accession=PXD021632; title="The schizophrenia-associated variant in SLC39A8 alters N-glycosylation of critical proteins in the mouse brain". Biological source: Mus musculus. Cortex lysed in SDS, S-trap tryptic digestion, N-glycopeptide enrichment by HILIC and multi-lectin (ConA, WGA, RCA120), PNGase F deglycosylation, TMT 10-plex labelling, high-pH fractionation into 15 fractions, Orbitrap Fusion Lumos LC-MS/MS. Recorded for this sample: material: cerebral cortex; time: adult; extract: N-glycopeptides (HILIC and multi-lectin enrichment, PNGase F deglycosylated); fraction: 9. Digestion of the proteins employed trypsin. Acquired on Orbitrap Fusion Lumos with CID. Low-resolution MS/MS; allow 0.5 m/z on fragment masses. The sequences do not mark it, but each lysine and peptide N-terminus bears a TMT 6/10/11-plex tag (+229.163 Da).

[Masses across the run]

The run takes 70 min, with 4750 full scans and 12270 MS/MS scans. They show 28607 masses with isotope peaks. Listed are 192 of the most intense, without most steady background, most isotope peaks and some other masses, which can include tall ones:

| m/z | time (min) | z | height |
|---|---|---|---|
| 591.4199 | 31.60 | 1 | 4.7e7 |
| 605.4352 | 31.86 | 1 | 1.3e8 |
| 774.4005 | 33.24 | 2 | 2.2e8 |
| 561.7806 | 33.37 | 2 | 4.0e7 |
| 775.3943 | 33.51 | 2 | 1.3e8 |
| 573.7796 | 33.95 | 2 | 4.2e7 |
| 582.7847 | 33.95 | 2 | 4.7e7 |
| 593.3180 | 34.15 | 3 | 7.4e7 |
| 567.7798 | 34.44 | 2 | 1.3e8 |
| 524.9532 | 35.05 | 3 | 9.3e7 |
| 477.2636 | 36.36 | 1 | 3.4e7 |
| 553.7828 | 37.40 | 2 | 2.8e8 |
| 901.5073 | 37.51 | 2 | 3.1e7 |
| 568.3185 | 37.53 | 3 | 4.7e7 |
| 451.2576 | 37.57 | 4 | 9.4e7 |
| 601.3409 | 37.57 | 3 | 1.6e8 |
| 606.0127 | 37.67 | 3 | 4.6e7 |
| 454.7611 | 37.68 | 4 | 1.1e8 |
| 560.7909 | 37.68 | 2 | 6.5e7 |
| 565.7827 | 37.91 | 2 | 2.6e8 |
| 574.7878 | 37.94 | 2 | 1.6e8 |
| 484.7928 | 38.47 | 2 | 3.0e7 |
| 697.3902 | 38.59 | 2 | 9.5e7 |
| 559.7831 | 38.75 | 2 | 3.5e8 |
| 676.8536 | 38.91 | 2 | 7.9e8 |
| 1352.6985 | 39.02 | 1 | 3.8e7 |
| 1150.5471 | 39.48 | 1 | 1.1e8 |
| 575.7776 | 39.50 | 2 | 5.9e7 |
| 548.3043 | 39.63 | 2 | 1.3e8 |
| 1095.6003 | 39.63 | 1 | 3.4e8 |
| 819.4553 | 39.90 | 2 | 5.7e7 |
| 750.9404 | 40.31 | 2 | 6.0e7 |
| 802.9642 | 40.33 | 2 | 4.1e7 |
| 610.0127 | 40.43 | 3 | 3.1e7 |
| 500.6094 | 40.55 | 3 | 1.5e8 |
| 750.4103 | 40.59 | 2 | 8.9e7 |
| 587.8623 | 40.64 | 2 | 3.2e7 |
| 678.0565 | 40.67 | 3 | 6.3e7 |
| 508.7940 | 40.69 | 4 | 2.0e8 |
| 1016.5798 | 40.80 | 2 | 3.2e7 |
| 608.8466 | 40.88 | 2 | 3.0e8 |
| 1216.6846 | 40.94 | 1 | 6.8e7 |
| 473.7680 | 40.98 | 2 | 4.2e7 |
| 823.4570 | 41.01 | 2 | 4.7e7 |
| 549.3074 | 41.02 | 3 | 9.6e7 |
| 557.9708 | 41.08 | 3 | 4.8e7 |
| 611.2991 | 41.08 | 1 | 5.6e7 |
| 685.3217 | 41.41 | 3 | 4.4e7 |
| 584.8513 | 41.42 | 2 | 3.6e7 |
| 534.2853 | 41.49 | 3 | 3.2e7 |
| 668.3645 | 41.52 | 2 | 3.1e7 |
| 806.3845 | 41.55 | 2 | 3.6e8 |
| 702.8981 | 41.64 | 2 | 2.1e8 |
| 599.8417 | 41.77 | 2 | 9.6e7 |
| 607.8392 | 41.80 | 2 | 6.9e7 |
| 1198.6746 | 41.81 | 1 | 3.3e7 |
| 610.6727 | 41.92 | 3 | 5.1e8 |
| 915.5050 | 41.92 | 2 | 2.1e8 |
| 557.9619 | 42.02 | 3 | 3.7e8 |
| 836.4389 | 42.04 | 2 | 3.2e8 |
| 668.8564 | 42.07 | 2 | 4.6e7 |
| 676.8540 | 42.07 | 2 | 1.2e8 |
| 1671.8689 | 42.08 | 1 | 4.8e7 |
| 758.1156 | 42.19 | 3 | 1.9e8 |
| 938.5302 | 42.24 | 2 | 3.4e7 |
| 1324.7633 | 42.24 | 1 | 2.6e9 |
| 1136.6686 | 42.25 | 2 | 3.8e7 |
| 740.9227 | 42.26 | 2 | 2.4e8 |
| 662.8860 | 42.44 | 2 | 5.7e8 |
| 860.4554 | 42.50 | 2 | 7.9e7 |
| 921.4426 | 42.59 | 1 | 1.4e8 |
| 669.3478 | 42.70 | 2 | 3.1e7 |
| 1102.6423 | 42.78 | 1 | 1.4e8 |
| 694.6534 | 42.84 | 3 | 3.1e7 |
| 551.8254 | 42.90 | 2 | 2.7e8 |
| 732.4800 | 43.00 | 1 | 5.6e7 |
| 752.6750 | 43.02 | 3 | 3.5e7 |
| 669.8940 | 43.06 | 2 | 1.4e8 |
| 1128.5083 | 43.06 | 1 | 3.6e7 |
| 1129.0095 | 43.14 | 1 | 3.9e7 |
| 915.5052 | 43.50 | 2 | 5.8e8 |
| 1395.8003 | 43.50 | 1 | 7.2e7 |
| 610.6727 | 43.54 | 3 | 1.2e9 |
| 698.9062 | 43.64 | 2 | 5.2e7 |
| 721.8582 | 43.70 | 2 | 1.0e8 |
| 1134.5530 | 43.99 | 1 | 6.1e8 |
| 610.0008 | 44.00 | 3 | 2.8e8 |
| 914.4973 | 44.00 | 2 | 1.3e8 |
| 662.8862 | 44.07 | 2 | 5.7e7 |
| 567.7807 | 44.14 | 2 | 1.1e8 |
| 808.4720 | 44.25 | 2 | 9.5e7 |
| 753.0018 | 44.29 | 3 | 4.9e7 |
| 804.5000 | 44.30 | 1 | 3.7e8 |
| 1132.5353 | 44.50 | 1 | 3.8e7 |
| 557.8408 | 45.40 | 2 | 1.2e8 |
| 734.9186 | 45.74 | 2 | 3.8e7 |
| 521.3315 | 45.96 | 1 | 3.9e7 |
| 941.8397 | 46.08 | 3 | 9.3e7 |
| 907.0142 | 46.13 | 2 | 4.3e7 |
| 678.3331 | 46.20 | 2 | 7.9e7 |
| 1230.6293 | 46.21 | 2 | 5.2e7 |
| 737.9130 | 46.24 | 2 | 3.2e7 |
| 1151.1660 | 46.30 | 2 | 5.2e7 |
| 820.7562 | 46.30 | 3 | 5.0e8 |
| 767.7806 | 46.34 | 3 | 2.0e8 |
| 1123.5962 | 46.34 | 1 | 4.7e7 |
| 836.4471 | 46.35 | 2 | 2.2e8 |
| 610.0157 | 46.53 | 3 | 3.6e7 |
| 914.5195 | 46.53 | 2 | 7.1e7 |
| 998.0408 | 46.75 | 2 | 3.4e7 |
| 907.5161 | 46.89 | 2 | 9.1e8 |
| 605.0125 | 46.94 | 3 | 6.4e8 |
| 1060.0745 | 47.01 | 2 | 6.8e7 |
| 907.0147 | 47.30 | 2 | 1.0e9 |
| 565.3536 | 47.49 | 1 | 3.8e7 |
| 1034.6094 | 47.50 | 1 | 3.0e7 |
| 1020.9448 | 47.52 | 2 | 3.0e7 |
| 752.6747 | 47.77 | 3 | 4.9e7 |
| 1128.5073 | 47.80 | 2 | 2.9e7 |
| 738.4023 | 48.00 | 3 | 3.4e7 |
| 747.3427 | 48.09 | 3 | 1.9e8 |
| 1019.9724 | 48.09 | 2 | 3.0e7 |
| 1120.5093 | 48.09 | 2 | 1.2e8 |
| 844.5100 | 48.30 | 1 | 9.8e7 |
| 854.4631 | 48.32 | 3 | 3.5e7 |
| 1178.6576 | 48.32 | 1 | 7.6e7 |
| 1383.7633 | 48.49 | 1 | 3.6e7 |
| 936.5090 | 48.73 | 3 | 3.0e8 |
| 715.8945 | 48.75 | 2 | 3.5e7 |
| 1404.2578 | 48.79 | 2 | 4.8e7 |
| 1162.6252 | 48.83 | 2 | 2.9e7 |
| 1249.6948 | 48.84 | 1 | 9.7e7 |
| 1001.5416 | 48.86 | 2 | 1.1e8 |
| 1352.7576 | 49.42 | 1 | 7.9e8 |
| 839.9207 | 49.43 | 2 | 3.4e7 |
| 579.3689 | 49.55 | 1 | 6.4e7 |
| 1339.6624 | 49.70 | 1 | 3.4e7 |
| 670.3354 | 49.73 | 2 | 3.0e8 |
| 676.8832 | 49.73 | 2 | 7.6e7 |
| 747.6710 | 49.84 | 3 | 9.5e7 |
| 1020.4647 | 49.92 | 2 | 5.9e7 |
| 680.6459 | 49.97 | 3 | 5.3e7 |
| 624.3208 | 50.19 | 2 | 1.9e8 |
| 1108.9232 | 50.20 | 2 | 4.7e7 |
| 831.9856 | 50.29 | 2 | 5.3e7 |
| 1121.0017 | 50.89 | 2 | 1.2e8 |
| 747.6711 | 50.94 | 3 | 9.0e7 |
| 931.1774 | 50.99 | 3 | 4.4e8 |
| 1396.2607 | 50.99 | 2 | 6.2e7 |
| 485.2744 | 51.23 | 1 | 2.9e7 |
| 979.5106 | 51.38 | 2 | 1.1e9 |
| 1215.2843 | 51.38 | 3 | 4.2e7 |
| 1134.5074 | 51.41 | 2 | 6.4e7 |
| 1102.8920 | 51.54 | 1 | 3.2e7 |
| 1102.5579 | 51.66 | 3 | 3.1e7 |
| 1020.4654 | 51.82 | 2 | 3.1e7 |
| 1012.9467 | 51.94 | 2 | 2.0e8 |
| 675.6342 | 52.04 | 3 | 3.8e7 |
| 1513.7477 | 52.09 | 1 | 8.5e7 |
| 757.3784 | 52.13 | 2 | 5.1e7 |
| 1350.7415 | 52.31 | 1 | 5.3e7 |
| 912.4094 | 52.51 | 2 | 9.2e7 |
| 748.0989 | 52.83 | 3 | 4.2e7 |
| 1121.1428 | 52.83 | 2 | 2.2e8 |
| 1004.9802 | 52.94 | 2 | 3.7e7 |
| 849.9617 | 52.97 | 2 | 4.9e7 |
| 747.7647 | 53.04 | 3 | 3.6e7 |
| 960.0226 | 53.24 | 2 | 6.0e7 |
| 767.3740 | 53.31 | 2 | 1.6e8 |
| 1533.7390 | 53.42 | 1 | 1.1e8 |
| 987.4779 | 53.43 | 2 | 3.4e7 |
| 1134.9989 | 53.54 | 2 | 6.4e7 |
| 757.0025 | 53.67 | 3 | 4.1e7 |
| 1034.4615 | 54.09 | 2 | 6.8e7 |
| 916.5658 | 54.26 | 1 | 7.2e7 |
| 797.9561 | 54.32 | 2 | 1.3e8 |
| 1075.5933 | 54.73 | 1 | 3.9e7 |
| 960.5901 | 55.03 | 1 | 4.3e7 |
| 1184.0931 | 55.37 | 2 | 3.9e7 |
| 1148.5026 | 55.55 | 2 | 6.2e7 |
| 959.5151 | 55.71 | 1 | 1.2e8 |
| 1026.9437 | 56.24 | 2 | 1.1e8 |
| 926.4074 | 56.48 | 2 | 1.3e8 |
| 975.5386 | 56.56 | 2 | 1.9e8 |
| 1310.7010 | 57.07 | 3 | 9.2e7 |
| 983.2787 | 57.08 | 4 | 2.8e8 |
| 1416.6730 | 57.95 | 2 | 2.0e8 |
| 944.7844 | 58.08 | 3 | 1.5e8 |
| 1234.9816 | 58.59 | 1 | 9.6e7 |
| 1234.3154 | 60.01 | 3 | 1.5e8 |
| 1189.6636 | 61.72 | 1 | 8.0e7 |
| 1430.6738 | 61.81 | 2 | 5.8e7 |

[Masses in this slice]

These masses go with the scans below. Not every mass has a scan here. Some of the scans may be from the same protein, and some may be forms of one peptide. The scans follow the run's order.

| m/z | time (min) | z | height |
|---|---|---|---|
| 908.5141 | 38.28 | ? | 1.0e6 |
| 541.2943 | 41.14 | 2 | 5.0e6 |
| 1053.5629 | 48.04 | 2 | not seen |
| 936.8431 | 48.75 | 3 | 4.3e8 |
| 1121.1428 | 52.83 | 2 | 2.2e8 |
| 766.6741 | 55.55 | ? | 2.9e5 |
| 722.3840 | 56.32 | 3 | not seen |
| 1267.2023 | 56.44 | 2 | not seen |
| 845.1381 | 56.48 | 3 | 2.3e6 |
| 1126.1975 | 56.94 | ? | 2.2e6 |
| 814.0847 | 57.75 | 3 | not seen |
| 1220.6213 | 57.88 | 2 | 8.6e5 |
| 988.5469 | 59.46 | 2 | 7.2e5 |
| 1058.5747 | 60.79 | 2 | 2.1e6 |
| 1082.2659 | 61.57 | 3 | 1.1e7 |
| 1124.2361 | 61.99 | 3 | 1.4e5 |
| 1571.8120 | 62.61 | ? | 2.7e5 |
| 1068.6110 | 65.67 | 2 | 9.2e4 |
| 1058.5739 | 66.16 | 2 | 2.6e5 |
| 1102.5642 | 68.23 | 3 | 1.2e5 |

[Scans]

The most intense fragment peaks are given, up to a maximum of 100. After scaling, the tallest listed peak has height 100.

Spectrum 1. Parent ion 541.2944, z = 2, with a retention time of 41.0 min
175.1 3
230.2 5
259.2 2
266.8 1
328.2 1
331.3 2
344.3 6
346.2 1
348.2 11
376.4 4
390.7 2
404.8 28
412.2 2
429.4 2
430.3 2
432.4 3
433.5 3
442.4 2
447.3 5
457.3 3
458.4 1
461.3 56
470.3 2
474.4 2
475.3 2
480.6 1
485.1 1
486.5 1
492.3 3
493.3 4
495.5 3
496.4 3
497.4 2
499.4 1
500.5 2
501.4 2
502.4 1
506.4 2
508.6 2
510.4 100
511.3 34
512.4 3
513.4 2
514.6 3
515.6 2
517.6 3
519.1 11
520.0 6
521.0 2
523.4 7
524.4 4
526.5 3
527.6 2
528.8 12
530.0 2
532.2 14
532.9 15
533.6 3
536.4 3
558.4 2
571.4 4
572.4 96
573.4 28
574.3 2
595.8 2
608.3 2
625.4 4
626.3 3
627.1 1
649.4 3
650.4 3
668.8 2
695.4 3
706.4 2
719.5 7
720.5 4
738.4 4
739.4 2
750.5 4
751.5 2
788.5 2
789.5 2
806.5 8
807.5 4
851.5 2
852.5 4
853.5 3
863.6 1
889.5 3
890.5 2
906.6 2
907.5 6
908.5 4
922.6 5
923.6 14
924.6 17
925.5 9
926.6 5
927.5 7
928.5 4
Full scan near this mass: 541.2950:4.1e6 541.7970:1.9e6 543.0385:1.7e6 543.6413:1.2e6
ID: NLN[Deamidated]FSTR - secure, 99%
Ions assigned: 175.1 y1, 344.3 b1, 429.4 a2, 457.3 b2, 492.3 y4-H2O, 493.3 y4-NH3, 510.4 y4, 511.3 y4 M+1, 532.2 precursor-H2O^2, 572.4 b3, 573.4 b3 M+1, 625.4 y5, 719.5 b4, 738.4 y6, 739.4 y6 M+1, 788.5 b5-H2O, 806.5 b5, 807.5 b5 M+1, 889.5 b6-H2O, 907.5 b6, 908.5 b6 M+1

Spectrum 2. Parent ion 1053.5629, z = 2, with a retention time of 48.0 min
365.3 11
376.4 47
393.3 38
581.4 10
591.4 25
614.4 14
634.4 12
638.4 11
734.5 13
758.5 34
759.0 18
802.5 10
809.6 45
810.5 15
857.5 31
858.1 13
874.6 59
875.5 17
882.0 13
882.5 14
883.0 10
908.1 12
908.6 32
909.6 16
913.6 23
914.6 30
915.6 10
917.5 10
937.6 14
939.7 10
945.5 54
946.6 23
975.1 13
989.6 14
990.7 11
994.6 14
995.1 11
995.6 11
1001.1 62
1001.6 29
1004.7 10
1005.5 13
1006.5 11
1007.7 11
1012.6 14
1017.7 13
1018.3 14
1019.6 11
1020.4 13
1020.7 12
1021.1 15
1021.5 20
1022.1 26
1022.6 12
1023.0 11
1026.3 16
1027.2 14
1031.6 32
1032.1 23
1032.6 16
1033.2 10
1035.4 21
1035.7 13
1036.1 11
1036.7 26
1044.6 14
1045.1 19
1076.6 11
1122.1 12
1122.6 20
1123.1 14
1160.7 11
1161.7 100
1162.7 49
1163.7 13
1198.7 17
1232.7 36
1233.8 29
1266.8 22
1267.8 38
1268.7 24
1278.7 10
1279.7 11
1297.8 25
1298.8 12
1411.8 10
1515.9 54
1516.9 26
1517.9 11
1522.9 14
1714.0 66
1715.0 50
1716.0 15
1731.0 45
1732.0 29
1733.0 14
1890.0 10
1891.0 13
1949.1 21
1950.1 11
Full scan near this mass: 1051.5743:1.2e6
ID: YPTPGEAPGVVGNFN[Deamidated]K - secure, 98%
Ions assigned: 365.3 a1, 376.4 y1, 393.3 b1, 581.4 y9^2, 591.4 b3, 638.4 y3, 734.5 y4-H2O, 758.5 y13^2, 809.6 y5, 810.5 y5 M+1, 857.5 y15^2, 874.6 b6, 875.5 b6 M+1, 908.6 y6, 909.6 y6 M+1, 945.5 b7, 946.6 b7 M+1, 989.6 y7-H2O, 1007.7 y7, 1044.6 precursor-H2O^2, 1161.7 y9, 1162.7 y9 M+1, 1198.7 b10, 1232.7 y10, 1233.8 y10 M+1, 1279.7 b11-H2O, 1297.8 b11, 1298.8 b11 M+1, 1515.9 y13, 1516.9 y13 M+1, 1714.0 y15, 1715.0 y15 M+1, 1731.0 b15, 1732.0 b15 M+1

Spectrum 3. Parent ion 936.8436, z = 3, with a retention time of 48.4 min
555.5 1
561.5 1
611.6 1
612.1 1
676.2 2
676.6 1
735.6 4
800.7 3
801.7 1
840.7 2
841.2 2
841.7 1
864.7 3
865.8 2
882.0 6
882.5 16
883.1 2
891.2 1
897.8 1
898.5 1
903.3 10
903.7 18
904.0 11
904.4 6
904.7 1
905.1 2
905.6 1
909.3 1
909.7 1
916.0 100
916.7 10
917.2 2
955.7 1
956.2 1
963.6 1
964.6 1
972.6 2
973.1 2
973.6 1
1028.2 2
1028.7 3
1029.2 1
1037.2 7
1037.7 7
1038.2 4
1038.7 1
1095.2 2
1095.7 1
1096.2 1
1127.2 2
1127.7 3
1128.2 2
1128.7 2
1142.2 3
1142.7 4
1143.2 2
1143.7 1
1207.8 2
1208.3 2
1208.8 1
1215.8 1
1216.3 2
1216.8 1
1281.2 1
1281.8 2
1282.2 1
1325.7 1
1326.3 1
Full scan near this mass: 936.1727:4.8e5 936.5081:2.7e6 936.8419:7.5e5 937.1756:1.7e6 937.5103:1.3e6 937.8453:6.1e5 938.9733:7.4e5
ID: no confident match

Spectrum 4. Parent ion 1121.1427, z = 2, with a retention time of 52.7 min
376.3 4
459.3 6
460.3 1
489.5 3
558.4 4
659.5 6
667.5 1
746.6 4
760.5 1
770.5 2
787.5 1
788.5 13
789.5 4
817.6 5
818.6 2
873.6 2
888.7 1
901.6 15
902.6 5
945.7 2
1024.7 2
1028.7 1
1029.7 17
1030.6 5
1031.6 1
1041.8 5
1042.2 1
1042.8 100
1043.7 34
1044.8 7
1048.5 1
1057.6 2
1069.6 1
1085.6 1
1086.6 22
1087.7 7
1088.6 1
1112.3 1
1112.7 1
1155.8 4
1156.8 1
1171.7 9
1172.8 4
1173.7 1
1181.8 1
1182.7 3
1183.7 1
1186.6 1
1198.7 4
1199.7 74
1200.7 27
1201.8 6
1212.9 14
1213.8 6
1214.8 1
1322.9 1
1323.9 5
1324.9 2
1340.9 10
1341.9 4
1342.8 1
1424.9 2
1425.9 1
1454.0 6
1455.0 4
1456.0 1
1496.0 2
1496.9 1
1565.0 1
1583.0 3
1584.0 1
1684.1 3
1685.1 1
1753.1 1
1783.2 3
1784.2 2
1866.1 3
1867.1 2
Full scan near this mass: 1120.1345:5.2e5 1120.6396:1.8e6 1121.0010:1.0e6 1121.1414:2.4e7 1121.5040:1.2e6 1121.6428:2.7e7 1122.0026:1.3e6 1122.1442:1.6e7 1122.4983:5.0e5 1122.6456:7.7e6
ID: NN[Deamidated]VTEIQGIPGAASGLIK - uncertain, 50%; or N[Deamidated]NVTEIQGIPGAASGLIK - uncertain, 50%
The site of the modification is ambiguous.
Ions assigned for the first candidate: 376.3 y1, 459.3 b2, 460.3 b2 M+1, 489.5 y2, 558.4 b3, 746.6 y5, 788.5 b5, 789.5 b5 M+1, 817.6 y6, 818.6 y6 M+1, 873.6 a6, 888.7 y7, 901.6 b6, 902.6 b6 M+1, 945.7 y8, 1024.7 y9-H2O, 1029.7 b7, 1030.6 b7 M+1, 1042.8 y9, 1043.7 y9 M+1, 1086.6 b8, 1087.7 b8 M+1, 1155.8 y10, 1156.8 y10 M+1, 1171.7 a9, 1181.8 b9-H2O, 1182.7 b9-NH3, 1183.7 b9-NH3 M+1, 1199.7 b9, 1200.7 b9 M+1, 1212.9 y11, 1213.8 y11 M+1, 1323.9 y12-NH3, 1324.9 y12-NH3 M+1, 1340.9 y12, 1341.9 y12 M+1, 1424.9 b12, 1425.9 b12 M+1, 1454.0 y13, 1455.0 y13 M+1, 1496.0 b13, 1496.9 b13 M+1, 1684.1 y15, 1685.1 y15 M+1, 1783.2 y16, 1784.2 y16 M+1, 1866.1 b17, 1867.1 b17 M+1

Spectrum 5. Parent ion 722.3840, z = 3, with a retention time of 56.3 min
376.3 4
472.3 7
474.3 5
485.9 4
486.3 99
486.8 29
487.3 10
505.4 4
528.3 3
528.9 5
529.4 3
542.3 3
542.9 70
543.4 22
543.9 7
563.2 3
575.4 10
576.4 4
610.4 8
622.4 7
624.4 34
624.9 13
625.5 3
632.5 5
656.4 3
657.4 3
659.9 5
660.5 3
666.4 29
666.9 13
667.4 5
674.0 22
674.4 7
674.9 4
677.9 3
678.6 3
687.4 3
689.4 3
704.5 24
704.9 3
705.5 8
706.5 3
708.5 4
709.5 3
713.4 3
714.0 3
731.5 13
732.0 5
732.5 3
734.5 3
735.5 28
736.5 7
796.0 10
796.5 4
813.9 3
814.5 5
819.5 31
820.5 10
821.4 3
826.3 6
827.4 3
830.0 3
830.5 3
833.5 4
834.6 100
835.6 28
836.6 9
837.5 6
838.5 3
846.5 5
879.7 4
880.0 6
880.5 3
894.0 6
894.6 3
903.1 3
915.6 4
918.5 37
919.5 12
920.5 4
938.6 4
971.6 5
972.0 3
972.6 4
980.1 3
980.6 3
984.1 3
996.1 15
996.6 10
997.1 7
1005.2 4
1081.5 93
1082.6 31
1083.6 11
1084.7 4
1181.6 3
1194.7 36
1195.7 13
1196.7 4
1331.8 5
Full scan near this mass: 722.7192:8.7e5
ID: YGTALVHLYVN[Deamidated]ETLAN[Deamidated]R - secure, 99%
Ions assigned: 474.3 y4, 486.3 b7^2, 542.9 b8^2, 575.4 y5, 576.4 y5 M+1, 622.4 b4, 624.4 b9^2, 666.4 y11^2, 674.0 b10^2, 687.4 y6-NH3, 704.5 y6, 731.5 b11^2, 735.5 b5, 736.5 b5 M+1, 796.0 b12^2, 819.5 y7, 820.5 y7 M+1, 834.6 b6, 835.6 b6 M+1, 846.5 b13^2, 903.1 b14^2, 918.5 y8, 919.5 y8 M+1, 938.6 b15^2, 971.6 b7, 996.1 b16^2, 1081.5 y9, 1082.6 y9 M+1, 1194.7 y10, 1195.7 y10 M+1, 1331.8 y11

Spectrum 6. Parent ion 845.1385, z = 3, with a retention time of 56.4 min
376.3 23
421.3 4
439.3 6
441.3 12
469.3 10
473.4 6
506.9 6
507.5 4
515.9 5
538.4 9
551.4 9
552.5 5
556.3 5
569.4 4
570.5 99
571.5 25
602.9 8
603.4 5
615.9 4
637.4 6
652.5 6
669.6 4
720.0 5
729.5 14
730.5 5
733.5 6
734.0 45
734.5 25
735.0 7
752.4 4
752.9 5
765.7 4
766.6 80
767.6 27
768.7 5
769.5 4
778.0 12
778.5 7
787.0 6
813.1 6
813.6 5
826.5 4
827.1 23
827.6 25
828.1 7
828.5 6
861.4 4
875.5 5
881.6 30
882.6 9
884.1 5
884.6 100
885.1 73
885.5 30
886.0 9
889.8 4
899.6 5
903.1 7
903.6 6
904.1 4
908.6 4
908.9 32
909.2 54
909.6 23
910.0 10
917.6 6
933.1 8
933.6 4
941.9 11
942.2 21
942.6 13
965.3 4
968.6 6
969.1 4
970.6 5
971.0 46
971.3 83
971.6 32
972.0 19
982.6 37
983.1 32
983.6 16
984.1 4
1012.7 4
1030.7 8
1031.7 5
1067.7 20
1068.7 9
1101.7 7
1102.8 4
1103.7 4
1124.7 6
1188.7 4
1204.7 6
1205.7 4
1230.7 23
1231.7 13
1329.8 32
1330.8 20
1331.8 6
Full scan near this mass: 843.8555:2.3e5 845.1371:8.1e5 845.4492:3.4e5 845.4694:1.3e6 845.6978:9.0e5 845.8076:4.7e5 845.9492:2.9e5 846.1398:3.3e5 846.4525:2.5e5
ID: VSVVN[Deamidated]STLAEVHWDPVPPK - probable, 95%
Ions assigned: 376.3 y1, 441.3 y6^2, 473.4 y2, 551.4 b9^2, 570.5 y3, 571.5 y3 M+1, 602.9 y8^2, 669.6 y4, 729.5 b5, 730.5 b5 M+1, 734.0 b12^2, 766.6 y5, 767.6 y5 M+1, 827.1 b13^2, 881.6 y6, 882.6 y6 M+1, 884.6 b14^2, 899.6 b7-H2O, 903.1 y14^2, 917.6 b7, 933.1 b15^2, 982.6 b16^2, 1012.7 b8-H2O, 1030.7 b8, 1031.7 b8 M+1, 1067.7 y7, 1068.7 y7 M+1, 1101.7 b9, 1102.8 b9 M+1, 1204.7 y8, 1205.7 y8 M+1, 1230.7 b10, 1231.7 b10 M+1, 1329.8 b11, 1330.8 b11 M+1

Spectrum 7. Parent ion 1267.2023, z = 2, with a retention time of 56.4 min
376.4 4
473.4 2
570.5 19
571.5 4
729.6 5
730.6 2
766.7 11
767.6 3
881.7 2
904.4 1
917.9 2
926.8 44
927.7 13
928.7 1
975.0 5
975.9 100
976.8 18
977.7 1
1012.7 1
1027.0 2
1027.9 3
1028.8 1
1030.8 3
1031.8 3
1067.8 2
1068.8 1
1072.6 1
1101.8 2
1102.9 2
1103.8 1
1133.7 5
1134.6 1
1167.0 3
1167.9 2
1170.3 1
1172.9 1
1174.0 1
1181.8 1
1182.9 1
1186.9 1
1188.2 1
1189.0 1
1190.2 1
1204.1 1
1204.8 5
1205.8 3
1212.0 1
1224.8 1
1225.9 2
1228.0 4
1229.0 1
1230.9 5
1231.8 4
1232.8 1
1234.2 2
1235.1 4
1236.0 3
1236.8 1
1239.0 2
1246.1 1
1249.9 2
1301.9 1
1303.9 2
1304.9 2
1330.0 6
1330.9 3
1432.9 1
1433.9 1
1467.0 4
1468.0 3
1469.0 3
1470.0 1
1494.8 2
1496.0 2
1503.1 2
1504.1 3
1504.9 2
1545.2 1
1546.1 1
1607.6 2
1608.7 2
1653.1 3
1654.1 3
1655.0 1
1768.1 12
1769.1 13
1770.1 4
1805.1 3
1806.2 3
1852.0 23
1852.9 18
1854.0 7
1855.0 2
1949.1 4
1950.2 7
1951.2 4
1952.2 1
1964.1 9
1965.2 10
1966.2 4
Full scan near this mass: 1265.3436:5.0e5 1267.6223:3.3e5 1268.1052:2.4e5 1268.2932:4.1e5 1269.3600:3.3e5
The same neutral mass as scan 6, in a different charge state and at about the same time. Recurring here: scan 6's b10, b11, y1, y3, y5, y6, y7 and y8.
ID: VSVVN[Deamidated]STLAEVHWDPVPPK - probable, 95%
Ions assigned: 376.4 y1, 570.5 y3, 571.5 y3 M+1, 729.6 b5, 730.6 b5 M+1, 766.7 y5, 767.6 y5 M+1, 881.7 y6, 1030.8 b8, 1067.8 y7, 1068.8 y7 M+1, 1101.8 b9, 1204.8 y8, 1205.8 y8 M+1, 1230.9 b10, 1231.8 b10 M+1, 1330.0 b11, 1330.9 b11 M+1, 1467.0 b12, 1468.0 b12 M+1, 1504.1 y11, 1504.9 y11 M+1, 1653.1 b13, 1654.1 b13 M+1, 1768.1 b14, 1769.1 b14 M+1, 1805.1 y14, 1806.2 y14 M+1, 1964.1 b16, 1965.2 b16 M+1

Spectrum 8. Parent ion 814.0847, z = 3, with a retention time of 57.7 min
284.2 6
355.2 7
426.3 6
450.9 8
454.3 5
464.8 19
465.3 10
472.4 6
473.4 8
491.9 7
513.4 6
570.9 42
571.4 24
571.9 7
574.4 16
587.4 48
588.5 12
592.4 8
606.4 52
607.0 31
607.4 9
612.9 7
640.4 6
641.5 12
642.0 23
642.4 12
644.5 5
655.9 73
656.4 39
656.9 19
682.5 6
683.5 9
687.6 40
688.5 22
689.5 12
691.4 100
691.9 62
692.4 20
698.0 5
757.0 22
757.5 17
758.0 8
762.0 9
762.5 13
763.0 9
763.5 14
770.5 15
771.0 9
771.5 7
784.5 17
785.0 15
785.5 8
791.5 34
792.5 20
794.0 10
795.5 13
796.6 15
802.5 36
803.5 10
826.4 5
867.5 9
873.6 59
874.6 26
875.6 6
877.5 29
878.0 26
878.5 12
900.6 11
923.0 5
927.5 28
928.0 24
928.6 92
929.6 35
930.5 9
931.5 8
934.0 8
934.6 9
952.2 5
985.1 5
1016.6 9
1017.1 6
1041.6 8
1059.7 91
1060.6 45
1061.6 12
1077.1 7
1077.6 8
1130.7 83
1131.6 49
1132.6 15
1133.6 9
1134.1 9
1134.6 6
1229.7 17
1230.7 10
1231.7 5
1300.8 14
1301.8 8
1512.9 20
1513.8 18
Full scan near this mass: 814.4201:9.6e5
ID: LEDGFHPDAVAWAN[Deamidated]LTNAIR - secure, 98%
Ions assigned: 454.3 b2-H2O, 464.8 b6^2, 472.4 b2, 473.4 y4, 513.4 b7^2, 570.9 b8^2, 574.4 y5, 587.4 b3, 588.5 b3 M+1, 606.4 b9^2, 642.0 y12-H2O^2, 644.5 b4, 655.9 b10^2, 682.5 b11-H2O^2, 687.6 y6, 688.5 y6 M+1, 691.4 b11^2, 757.0 y14^2, 763.5 a5, 784.5 b12^2 or y7-H2O, 791.5 b5, 792.5 b5 M+1, 802.5 y7, 803.5 y7 M+1, 873.6 y8, 874.6 y8 M+1, 877.5 b14^2, 900.6 a6, 927.5 y17^2, 928.6 b6, 929.6 b6 M+1, 934.0 b15^2, 1059.7 y9, 1060.6 y9 M+1, 1077.1 b18^2, 1130.7 y10, 1131.6 y10 M+1, 1229.7 y11, 1230.7 y11 M+1, 1300.8 y12, 1301.8 y12 M+1, 1512.9 y14, 1513.8 y14 M+1

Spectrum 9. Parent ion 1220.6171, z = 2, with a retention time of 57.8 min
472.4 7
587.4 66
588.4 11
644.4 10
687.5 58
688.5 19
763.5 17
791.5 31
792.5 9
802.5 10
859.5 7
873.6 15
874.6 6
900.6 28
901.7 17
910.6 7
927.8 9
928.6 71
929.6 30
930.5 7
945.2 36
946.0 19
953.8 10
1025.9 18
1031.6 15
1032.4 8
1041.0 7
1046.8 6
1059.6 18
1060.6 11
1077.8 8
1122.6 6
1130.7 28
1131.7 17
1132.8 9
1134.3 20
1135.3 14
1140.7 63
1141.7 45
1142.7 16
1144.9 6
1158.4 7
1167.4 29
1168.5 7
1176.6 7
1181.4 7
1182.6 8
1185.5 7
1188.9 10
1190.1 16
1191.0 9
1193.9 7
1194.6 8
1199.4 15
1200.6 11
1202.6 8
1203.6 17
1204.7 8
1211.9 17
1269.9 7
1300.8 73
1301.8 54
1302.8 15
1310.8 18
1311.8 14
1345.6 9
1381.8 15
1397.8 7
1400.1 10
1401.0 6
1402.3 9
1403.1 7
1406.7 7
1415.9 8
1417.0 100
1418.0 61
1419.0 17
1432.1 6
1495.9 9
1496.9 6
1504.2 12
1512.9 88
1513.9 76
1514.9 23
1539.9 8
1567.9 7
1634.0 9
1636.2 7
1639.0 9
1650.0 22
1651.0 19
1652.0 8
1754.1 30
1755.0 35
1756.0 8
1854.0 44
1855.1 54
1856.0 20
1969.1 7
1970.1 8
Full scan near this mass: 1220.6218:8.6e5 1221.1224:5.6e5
Same neutral mass as scan 8, in a different charge state and at about the same time. Shared peaks include scan 8's y6, y7, y8, y9, y10, y12, y14 and y17^2.
ID: LEDGFHPDAVAWAN[Deamidated]LTNAIR - favoured, 80%; or LEDGFHPDAVAWANLTN[Deamidated]AIR - outside chance, 10%
The site of the modification is ambiguous.
Ions assigned for the first candidate: 472.4 b2, 587.4 b3, 588.4 b3 M+1, 644.4 b4, 687.5 y6, 688.5 y6 M+1, 763.5 a5, 791.5 b5, 792.5 b5 M+1, 802.5 y7, 873.6 y8, 874.6 y8 M+1, 900.6 a6, 910.6 b6-H2O, 927.8 y17^2, 928.6 b6, 929.6 b6 M+1, 1059.6 y9, 1060.6 y9 M+1, 1122.6 b8-H2O, 1130.7 y10, 1131.7 y10 M+1, 1140.7 b8, 1141.7 b8 M+1, 1211.9 precursor-H2O^2, 1300.8 y12, 1301.8 y12 M+1, 1310.8 b10, 1311.8 b10 M+1, 1381.8 b11, 1397.8 y13-H2O, 1415.9 y13, 1512.9 y14, 1513.9 y14 M+1, 1539.9 a12, 1567.9 b12, 1639.0 b13, 1650.0 y15, 1651.0 y15 M+1, 1754.1 b14, 1755.0 b14 M+1, 1854.0 y17, 1855.1 y17 M+1, 1969.1 y18, 1970.1 y18 M+1

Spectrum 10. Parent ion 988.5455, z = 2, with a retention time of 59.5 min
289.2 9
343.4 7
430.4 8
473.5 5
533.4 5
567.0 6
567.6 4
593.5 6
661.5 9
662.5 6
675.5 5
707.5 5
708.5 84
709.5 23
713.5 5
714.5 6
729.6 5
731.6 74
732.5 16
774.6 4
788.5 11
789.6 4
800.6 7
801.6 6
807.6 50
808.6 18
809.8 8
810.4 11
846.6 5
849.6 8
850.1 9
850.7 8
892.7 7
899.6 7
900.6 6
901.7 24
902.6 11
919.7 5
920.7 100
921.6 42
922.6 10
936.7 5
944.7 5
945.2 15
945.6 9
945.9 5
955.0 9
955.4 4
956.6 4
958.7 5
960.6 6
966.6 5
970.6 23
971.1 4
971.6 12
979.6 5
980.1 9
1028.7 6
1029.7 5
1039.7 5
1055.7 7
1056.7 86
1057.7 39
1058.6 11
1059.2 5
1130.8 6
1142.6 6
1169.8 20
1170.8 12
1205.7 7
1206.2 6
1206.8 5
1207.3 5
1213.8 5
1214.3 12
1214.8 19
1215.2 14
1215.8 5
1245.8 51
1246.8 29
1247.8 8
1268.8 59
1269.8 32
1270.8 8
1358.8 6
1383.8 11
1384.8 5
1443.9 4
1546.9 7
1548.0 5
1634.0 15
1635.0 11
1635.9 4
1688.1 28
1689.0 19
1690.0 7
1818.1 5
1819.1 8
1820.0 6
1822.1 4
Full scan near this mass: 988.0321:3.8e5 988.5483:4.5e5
ID: LSYN[Deamidated]VIPLN[Deamidated]LTLDNR - secure, 99%
Ions assigned: 289.2 y2, 343.4 b1, 430.4 b2, 593.5 b3, 708.5 b4, 709.5 b4 M+1, 713.5 y6-H2O, 714.5 y6-NH3, 731.6 y6, 732.5 y6 M+1, 807.6 b5, 808.6 b5 M+1, 846.6 y7, 892.7 a6, 920.7 b6, 921.6 b6 M+1, 1039.7 y9-NH3, 1056.7 y9, 1057.7 y9 M+1, 1130.8 b8, 1169.8 y10, 1170.8 y10 M+1, 1245.8 b9, 1246.8 b9 M+1, 1268.8 y11, 1269.8 y11 M+1, 1358.8 b10, 1383.8 y12, 1384.8 y12 M+1, 1546.9 y13, 1548.0 y13 M+1, 1634.0 y14, 1635.0 y14 M+1, 1688.1 b13, 1689.0 b13 M+1

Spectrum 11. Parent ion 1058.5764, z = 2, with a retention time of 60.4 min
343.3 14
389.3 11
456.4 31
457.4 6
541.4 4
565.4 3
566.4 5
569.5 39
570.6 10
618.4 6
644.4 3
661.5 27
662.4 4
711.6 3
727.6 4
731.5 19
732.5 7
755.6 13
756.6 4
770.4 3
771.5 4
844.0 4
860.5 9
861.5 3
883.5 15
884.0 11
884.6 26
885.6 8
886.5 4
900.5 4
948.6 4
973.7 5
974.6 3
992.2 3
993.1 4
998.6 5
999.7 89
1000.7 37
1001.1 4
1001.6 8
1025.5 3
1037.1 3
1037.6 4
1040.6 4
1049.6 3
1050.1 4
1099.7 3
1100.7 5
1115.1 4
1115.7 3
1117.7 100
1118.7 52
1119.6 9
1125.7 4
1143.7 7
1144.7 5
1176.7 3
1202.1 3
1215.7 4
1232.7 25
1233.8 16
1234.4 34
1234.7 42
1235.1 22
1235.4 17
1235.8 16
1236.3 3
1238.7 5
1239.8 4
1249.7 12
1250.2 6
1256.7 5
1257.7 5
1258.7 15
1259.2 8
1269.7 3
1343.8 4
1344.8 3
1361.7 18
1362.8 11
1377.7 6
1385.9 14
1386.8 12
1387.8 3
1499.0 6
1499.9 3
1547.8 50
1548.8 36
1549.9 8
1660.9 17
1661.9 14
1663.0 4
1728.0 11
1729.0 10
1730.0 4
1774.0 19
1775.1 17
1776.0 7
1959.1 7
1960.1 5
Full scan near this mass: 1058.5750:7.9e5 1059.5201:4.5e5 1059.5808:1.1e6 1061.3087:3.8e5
ID: ILIWEDGSLEINN[Deamidated]ITR - probable, 85%; or ILIWEDGSLEIN[Deamidated]NITR - outside chance, 10%
The site of the modification is ambiguous.
Ions assigned for the first candidate: 343.3 b1, 389.3 y3, 456.4 b2, 457.4 b2 M+1, 541.4 a3, 569.5 b3, 570.6 b3 M+1, 618.4 y5, 727.6 a4, 731.5 y6, 732.5 y6 M+1, 755.6 b4, 756.6 b4 M+1, 860.5 y7, 861.5 y7 M+1, 884.6 b5, 885.6 b5 M+1, 973.7 y8, 974.6 y8 M+1, 999.7 b6, 1000.7 b6 M+1, 1099.7 y10-H2O, 1100.7 y10-NH3, 1117.7 y10, 1118.7 y10 M+1, 1125.7 b8-H2O, 1143.7 b8, 1144.7 b8 M+1, 1215.7 y11-NH3, 1232.7 y11, 1233.8 y11 M+1, 1238.7 b9-H2O, 1239.8 b9-H2O M+1, 1256.7 b9, 1343.8 y12-H2O, 1361.7 y12, 1362.8 y12 M+1, 1385.9 b10, 1386.8 b10 M+1, 1499.0 b11, 1499.9 b11 M+1, 1547.8 y13, 1548.8 y13 M+1, 1660.9 y14, 1661.9 y14 M+1, 1728.0 b13, 1729.0 b13 M+1, 1774.0 y15, 1775.1 y15 M+1

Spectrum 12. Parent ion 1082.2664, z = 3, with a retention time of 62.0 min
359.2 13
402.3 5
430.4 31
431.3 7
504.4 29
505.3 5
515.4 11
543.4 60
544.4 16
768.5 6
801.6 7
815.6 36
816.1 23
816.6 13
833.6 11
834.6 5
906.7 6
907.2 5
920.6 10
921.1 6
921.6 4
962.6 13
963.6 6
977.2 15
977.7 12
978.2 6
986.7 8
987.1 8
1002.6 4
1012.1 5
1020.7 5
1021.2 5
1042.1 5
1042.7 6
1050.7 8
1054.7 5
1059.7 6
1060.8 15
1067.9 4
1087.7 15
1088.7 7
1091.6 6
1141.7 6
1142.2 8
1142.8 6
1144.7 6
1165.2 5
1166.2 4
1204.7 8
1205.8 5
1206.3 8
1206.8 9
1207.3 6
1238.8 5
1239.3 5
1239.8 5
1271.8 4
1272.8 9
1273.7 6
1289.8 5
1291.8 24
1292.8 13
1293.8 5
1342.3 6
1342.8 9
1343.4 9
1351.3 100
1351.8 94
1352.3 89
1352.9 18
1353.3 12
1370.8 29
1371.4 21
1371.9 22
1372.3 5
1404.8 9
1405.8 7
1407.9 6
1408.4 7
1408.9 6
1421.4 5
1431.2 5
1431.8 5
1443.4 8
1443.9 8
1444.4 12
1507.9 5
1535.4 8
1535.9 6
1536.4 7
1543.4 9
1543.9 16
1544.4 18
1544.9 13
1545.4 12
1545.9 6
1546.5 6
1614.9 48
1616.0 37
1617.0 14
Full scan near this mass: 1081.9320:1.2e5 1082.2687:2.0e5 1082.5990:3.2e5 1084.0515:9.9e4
ID: EAIPQFSAAQKPLLSLEETLN[Deamidated]VTER at M+1 - probable, 90%
Ions assigned: 359.2 b1, 402.3 a2, 430.4 b2, 431.3 b2 M+1, 504.4 y4, 505.3 y4 M+1, 515.4 a3, 543.4 b3, 544.4 b3 M+1, 768.5 b5, 815.6 b11^2, 833.6 y7, 834.6 y7 M+1, 920.6 b13^2, 962.6 y8, 963.6 y8 M+1, 977.2 b14^2, 986.7 y15^2, 1002.6 b7, 1020.7 b15^2, 1050.7 y16^2, 1091.6 y9, 1141.7 b17^2, 1144.7 b9, 1165.2 y19^2, 1204.7 y10, 1205.8 y10 M+1, 1206.3 b18^2, 1238.8 y20^2, 1272.8 b10, 1291.8 y11, 1292.8 y11 M+1, 1351.3 y22^2, 1370.8 b21^2, 1404.8 y12, 1405.8 y12 M+1, 1407.9 y23^2, 1443.4 y24^2, 1535.4 b24^2, 1614.9 y14, 1616.0 y14 M+1

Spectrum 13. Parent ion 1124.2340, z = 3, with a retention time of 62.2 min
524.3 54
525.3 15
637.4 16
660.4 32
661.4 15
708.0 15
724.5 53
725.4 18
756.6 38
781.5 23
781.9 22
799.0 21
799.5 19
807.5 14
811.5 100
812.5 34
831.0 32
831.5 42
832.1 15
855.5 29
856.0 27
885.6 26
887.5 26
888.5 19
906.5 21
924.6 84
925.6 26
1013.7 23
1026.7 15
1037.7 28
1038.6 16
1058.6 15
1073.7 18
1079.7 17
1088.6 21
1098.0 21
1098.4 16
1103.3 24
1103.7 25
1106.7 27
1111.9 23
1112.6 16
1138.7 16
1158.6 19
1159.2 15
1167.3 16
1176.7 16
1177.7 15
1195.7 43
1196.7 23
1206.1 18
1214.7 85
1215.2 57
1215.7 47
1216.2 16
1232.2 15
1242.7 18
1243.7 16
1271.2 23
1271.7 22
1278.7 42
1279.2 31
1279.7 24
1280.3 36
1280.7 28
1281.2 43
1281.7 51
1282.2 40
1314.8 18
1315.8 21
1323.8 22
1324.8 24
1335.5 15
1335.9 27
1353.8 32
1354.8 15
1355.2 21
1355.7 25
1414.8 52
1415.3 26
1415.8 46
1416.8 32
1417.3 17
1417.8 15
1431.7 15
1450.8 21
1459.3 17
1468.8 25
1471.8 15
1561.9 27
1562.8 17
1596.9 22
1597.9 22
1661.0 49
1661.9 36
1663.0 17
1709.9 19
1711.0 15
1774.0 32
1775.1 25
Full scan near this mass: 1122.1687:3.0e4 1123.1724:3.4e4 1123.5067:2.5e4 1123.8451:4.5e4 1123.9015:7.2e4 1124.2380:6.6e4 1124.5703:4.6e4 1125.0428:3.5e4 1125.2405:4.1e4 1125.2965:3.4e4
ID: VQLSVEQDNGDFVIQN[Deamidated]GTGTILSSLSFDR at M+1 - favoured, 70%; or VQLSVEQDN[Deamidated]GDFVIQN[Deamidated]GTGTILSSLSFDR - outside chance, 15%
Ions assigned for the first candidate: 524.3 y4, 525.3 y4 M+1, 637.4 y5, 724.5 y6, 725.4 y6 M+1, 756.6 b5, 799.0 y15^2, 811.5 y7, 812.5 y7 M+1, 855.5 y16^2, 885.6 b6, 887.5 b14^2, 906.5 y8-H2O, 924.6 y8, 925.6 y8 M+1, 1013.7 b7, 1037.7 y9, 1038.6 y9 M+1, 1138.7 y10, 1167.3 b20^2, 1195.7 y11, 1196.7 y11 M+1, 1214.7 b21-H2O^2, 1242.7 b9, 1243.7 b9 M+1, 1271.2 b22-H2O^2, 1280.3 b22^2, 1314.8 b23-H2O^2, 1323.8 b23^2, 1353.8 y13, 1354.8 y13 M+1, 1414.8 b11, 1468.8 y14, 1561.9 b12, 1562.8 b12 M+1, 1596.9 y15, 1597.9 y15 M+1, 1661.0 b13, 1661.9 b13 M+1, 1709.9 y16, 1711.0 y16 M+1, 1774.0 b14, 1775.1 b14 M+1

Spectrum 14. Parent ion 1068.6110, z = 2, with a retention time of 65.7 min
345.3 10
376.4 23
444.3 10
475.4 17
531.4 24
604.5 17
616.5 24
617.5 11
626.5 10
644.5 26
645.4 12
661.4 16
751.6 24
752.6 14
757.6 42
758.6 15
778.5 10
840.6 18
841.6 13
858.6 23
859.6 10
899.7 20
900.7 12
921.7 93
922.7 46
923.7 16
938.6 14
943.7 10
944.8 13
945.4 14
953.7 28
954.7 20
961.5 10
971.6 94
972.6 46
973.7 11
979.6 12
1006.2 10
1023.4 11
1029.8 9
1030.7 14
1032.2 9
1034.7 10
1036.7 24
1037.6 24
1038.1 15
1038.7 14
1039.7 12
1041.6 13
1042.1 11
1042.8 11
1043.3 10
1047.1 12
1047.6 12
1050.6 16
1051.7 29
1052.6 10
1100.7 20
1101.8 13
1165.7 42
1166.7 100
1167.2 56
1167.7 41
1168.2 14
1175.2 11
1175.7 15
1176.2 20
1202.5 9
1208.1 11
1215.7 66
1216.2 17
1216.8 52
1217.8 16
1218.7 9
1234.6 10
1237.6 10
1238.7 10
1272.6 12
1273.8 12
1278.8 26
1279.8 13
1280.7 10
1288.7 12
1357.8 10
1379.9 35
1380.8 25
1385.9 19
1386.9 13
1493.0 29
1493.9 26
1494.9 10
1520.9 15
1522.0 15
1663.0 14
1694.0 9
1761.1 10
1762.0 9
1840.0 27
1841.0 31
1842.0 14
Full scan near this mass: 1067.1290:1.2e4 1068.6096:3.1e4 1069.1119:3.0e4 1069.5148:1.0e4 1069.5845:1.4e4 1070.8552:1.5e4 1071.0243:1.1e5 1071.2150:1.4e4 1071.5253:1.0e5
ID: DVSILTIEDGIFEVK - secure, 99%
Ions assigned: 345.3 b1, 376.4 y1, 444.3 b2, 475.4 y2, 531.4 b3, 604.5 y3, 616.5 a4, 626.5 b4-H2O, 644.5 b4, 645.4 b4 M+1, 751.6 y4, 752.6 y4 M+1, 757.6 b5, 758.6 b5 M+1, 840.6 b6-H2O, 858.6 b6, 859.6 b6 M+1, 921.7 y6, 922.7 y6 M+1, 943.7 a7, 953.7 b7-H2O, 954.7 b7-H2O M+1, 971.6 b7, 972.6 b7 M+1, 1036.7 y7, 1100.7 b8, 1101.8 b8 M+1, 1165.7 y8, 1215.7 b9, 1278.8 y9, 1279.8 y9 M+1, 1357.8 a11, 1379.9 y10, 1380.8 y10 M+1, 1385.9 b11, 1386.9 b11 M+1, 1493.0 y11, 1493.9 y11 M+1, 1761.1 b14, 1762.0 b14 M+1

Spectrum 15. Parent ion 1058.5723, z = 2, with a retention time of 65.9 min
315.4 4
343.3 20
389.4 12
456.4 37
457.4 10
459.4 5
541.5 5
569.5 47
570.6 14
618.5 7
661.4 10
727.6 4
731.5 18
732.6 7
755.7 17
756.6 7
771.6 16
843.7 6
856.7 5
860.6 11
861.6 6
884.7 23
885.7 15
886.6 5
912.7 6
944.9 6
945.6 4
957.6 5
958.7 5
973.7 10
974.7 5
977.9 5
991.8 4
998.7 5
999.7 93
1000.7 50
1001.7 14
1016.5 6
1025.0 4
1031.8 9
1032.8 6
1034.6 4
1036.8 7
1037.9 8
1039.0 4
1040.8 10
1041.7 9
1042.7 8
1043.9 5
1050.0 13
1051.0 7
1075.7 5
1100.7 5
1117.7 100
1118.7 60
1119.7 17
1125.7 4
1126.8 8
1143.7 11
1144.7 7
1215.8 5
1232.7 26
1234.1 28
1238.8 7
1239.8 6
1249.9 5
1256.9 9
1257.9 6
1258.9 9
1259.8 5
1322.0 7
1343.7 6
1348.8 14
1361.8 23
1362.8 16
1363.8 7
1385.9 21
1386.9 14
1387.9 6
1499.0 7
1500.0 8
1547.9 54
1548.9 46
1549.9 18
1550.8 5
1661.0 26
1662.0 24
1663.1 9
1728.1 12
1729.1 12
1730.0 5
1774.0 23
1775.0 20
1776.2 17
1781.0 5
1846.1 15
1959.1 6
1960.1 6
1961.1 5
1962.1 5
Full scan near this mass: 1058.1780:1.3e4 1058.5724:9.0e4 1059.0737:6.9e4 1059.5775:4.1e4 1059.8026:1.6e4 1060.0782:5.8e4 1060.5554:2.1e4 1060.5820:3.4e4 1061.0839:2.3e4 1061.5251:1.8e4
Same precursor as scan 11, but 5 min later. Shared peaks include scan 11's y7, y8, y10, y11, y12, y13, y14 and y15.
ID: ILIWEDGSLEINN[Deamidated]ITR - probable, 90%; or ILIWEDGSLEIN[Deamidated]NITR - outside chance, 10%
The site of the modification is ambiguous.
Ions assigned for the first candidate: 315.4 a1, 343.3 b1, 389.4 y3, 456.4 b2, 457.4 b2 M+1, 541.5 a3, 569.5 b3, 570.6 b3 M+1, 618.5 y5, 727.6 a4, 731.5 y6, 732.6 y6 M+1, 755.7 b4, 756.6 b4 M+1, 856.7 a5, 860.6 y7, 861.6 y7 M+1, 884.7 b5, 885.7 b5 M+1, 973.7 y8, 974.7 y8 M+1, 999.7 b6, 1000.7 b6 M+1, 1050.0 precursor-H2O^2, 1100.7 y10-NH3, 1117.7 y10, 1118.7 y10 M+1, 1125.7 b8-H2O, 1143.7 b8, 1144.7 b8 M+1, 1215.8 y11-NH3, 1232.7 y11, 1238.8 b9-H2O, 1256.9 b9, 1257.9 b9 M+1, 1343.7 y12-H2O, 1361.8 y12, 1362.8 y12 M+1, 1385.9 b10, 1386.9 b10 M+1, 1499.0 b11, 1500.0 b11 M+1, 1547.9 y13, 1548.9 y13 M+1, 1661.0 y14, 1662.0 y14 M+1, 1728.1 b13, 1729.1 b13 M+1, 1774.0 y15, 1775.0 y15 M+1

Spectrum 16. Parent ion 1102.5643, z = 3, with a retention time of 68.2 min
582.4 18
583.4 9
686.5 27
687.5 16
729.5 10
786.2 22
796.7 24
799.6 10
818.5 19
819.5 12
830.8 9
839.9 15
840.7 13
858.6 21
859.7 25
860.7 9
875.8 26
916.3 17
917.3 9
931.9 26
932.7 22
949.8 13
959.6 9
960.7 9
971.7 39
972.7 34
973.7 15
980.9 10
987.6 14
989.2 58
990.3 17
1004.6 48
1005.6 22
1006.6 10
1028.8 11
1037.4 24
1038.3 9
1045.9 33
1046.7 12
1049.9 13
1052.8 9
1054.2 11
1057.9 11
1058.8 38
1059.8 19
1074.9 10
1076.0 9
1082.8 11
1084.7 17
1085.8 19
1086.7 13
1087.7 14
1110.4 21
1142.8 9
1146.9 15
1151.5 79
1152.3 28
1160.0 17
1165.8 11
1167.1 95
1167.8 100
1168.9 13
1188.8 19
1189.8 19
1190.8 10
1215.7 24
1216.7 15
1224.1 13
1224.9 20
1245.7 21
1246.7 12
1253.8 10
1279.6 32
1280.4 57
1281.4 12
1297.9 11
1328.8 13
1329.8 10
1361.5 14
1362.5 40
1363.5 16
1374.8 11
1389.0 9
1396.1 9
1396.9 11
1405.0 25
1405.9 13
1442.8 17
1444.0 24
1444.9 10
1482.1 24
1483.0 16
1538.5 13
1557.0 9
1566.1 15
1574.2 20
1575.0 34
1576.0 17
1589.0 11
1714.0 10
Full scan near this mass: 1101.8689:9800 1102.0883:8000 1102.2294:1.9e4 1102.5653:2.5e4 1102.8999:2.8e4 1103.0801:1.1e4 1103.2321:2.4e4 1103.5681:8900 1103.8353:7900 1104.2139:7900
ID: unknown

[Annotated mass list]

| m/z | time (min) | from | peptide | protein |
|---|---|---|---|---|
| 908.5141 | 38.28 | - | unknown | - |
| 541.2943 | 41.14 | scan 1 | NLN[Deamidated]FSTR | Nrcam |
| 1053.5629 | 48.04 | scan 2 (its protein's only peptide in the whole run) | YPTPGEAPGVVGNFN[Deamidated]K | Abca1 (rests on one peptide) |
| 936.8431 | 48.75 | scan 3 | unknown | - |
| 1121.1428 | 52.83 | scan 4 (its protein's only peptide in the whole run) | NN[Deamidated]VTEIQGIPGAASGLIK (site uncertain) | Slc12a5 (rests on one peptide) |
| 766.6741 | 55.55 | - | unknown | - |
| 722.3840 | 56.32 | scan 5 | YGTALVHLYVN[Deamidated]ETLAN[Deamidated]R | Pcdh1 |
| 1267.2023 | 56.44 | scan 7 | VSVVN[Deamidated]STLAEVHWDPVPPK | Nrcam |
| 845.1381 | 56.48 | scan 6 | VSVVN[Deamidated]STLAEVHWDPVPPK | Nrcam |
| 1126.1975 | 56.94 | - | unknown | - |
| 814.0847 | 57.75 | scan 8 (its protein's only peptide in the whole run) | LEDGFHPDAVAWAN[Deamidated]LTNAIR | Plbd2 (rests on one peptide) |
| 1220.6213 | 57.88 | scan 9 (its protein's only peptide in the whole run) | LEDGFHPDAVAWAN[Deamidated]LTNAIR (site uncertain) | Plbd2 (rests on one peptide) |
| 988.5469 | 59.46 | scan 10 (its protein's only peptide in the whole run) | LSYN[Deamidated]VIPLN[Deamidated]LTLDNR | Gabrb2 (rests on one peptide) |
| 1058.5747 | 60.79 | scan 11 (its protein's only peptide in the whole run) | ILIWEDGSLEINN[Deamidated]ITR (site uncertain) | Cntn1 (rests on one peptide) |
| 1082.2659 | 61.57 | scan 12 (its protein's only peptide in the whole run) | EAIPQFSAAQKPLLSLEETLN[Deamidated]VTER at M+1 | Ttyh1 (rests on one peptide) |
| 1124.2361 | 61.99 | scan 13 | VQLSVEQDNGDFVIQN[Deamidated]GTGTILSSLSFDR at M+1 (modification uncertain) | Pcdh1 |
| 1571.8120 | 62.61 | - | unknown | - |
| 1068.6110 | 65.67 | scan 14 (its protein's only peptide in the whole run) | DVSILTIEDGIFEVK | Hspa8 (or a close relative) (rests on one peptide) |
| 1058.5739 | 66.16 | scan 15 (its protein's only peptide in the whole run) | ILIWEDGSLEINN[Deamidated]ITR (site uncertain) | Cntn1 (rests on one peptide) |
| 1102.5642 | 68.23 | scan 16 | unknown | - |

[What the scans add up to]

- Scans 1, 6 and 7: 2 peptides of Neuronal cell adhesion molecule (Nrcam, Q810U4). These scans cover residues 848-866 and 1011-1017 of its 1256 residues.
- Scans 5 and 13: 2 peptides of Protocadherin 1 (Pcdh1, F7BJK1). These scans cover residues 486-514 and 642-658 of its 1077 residues.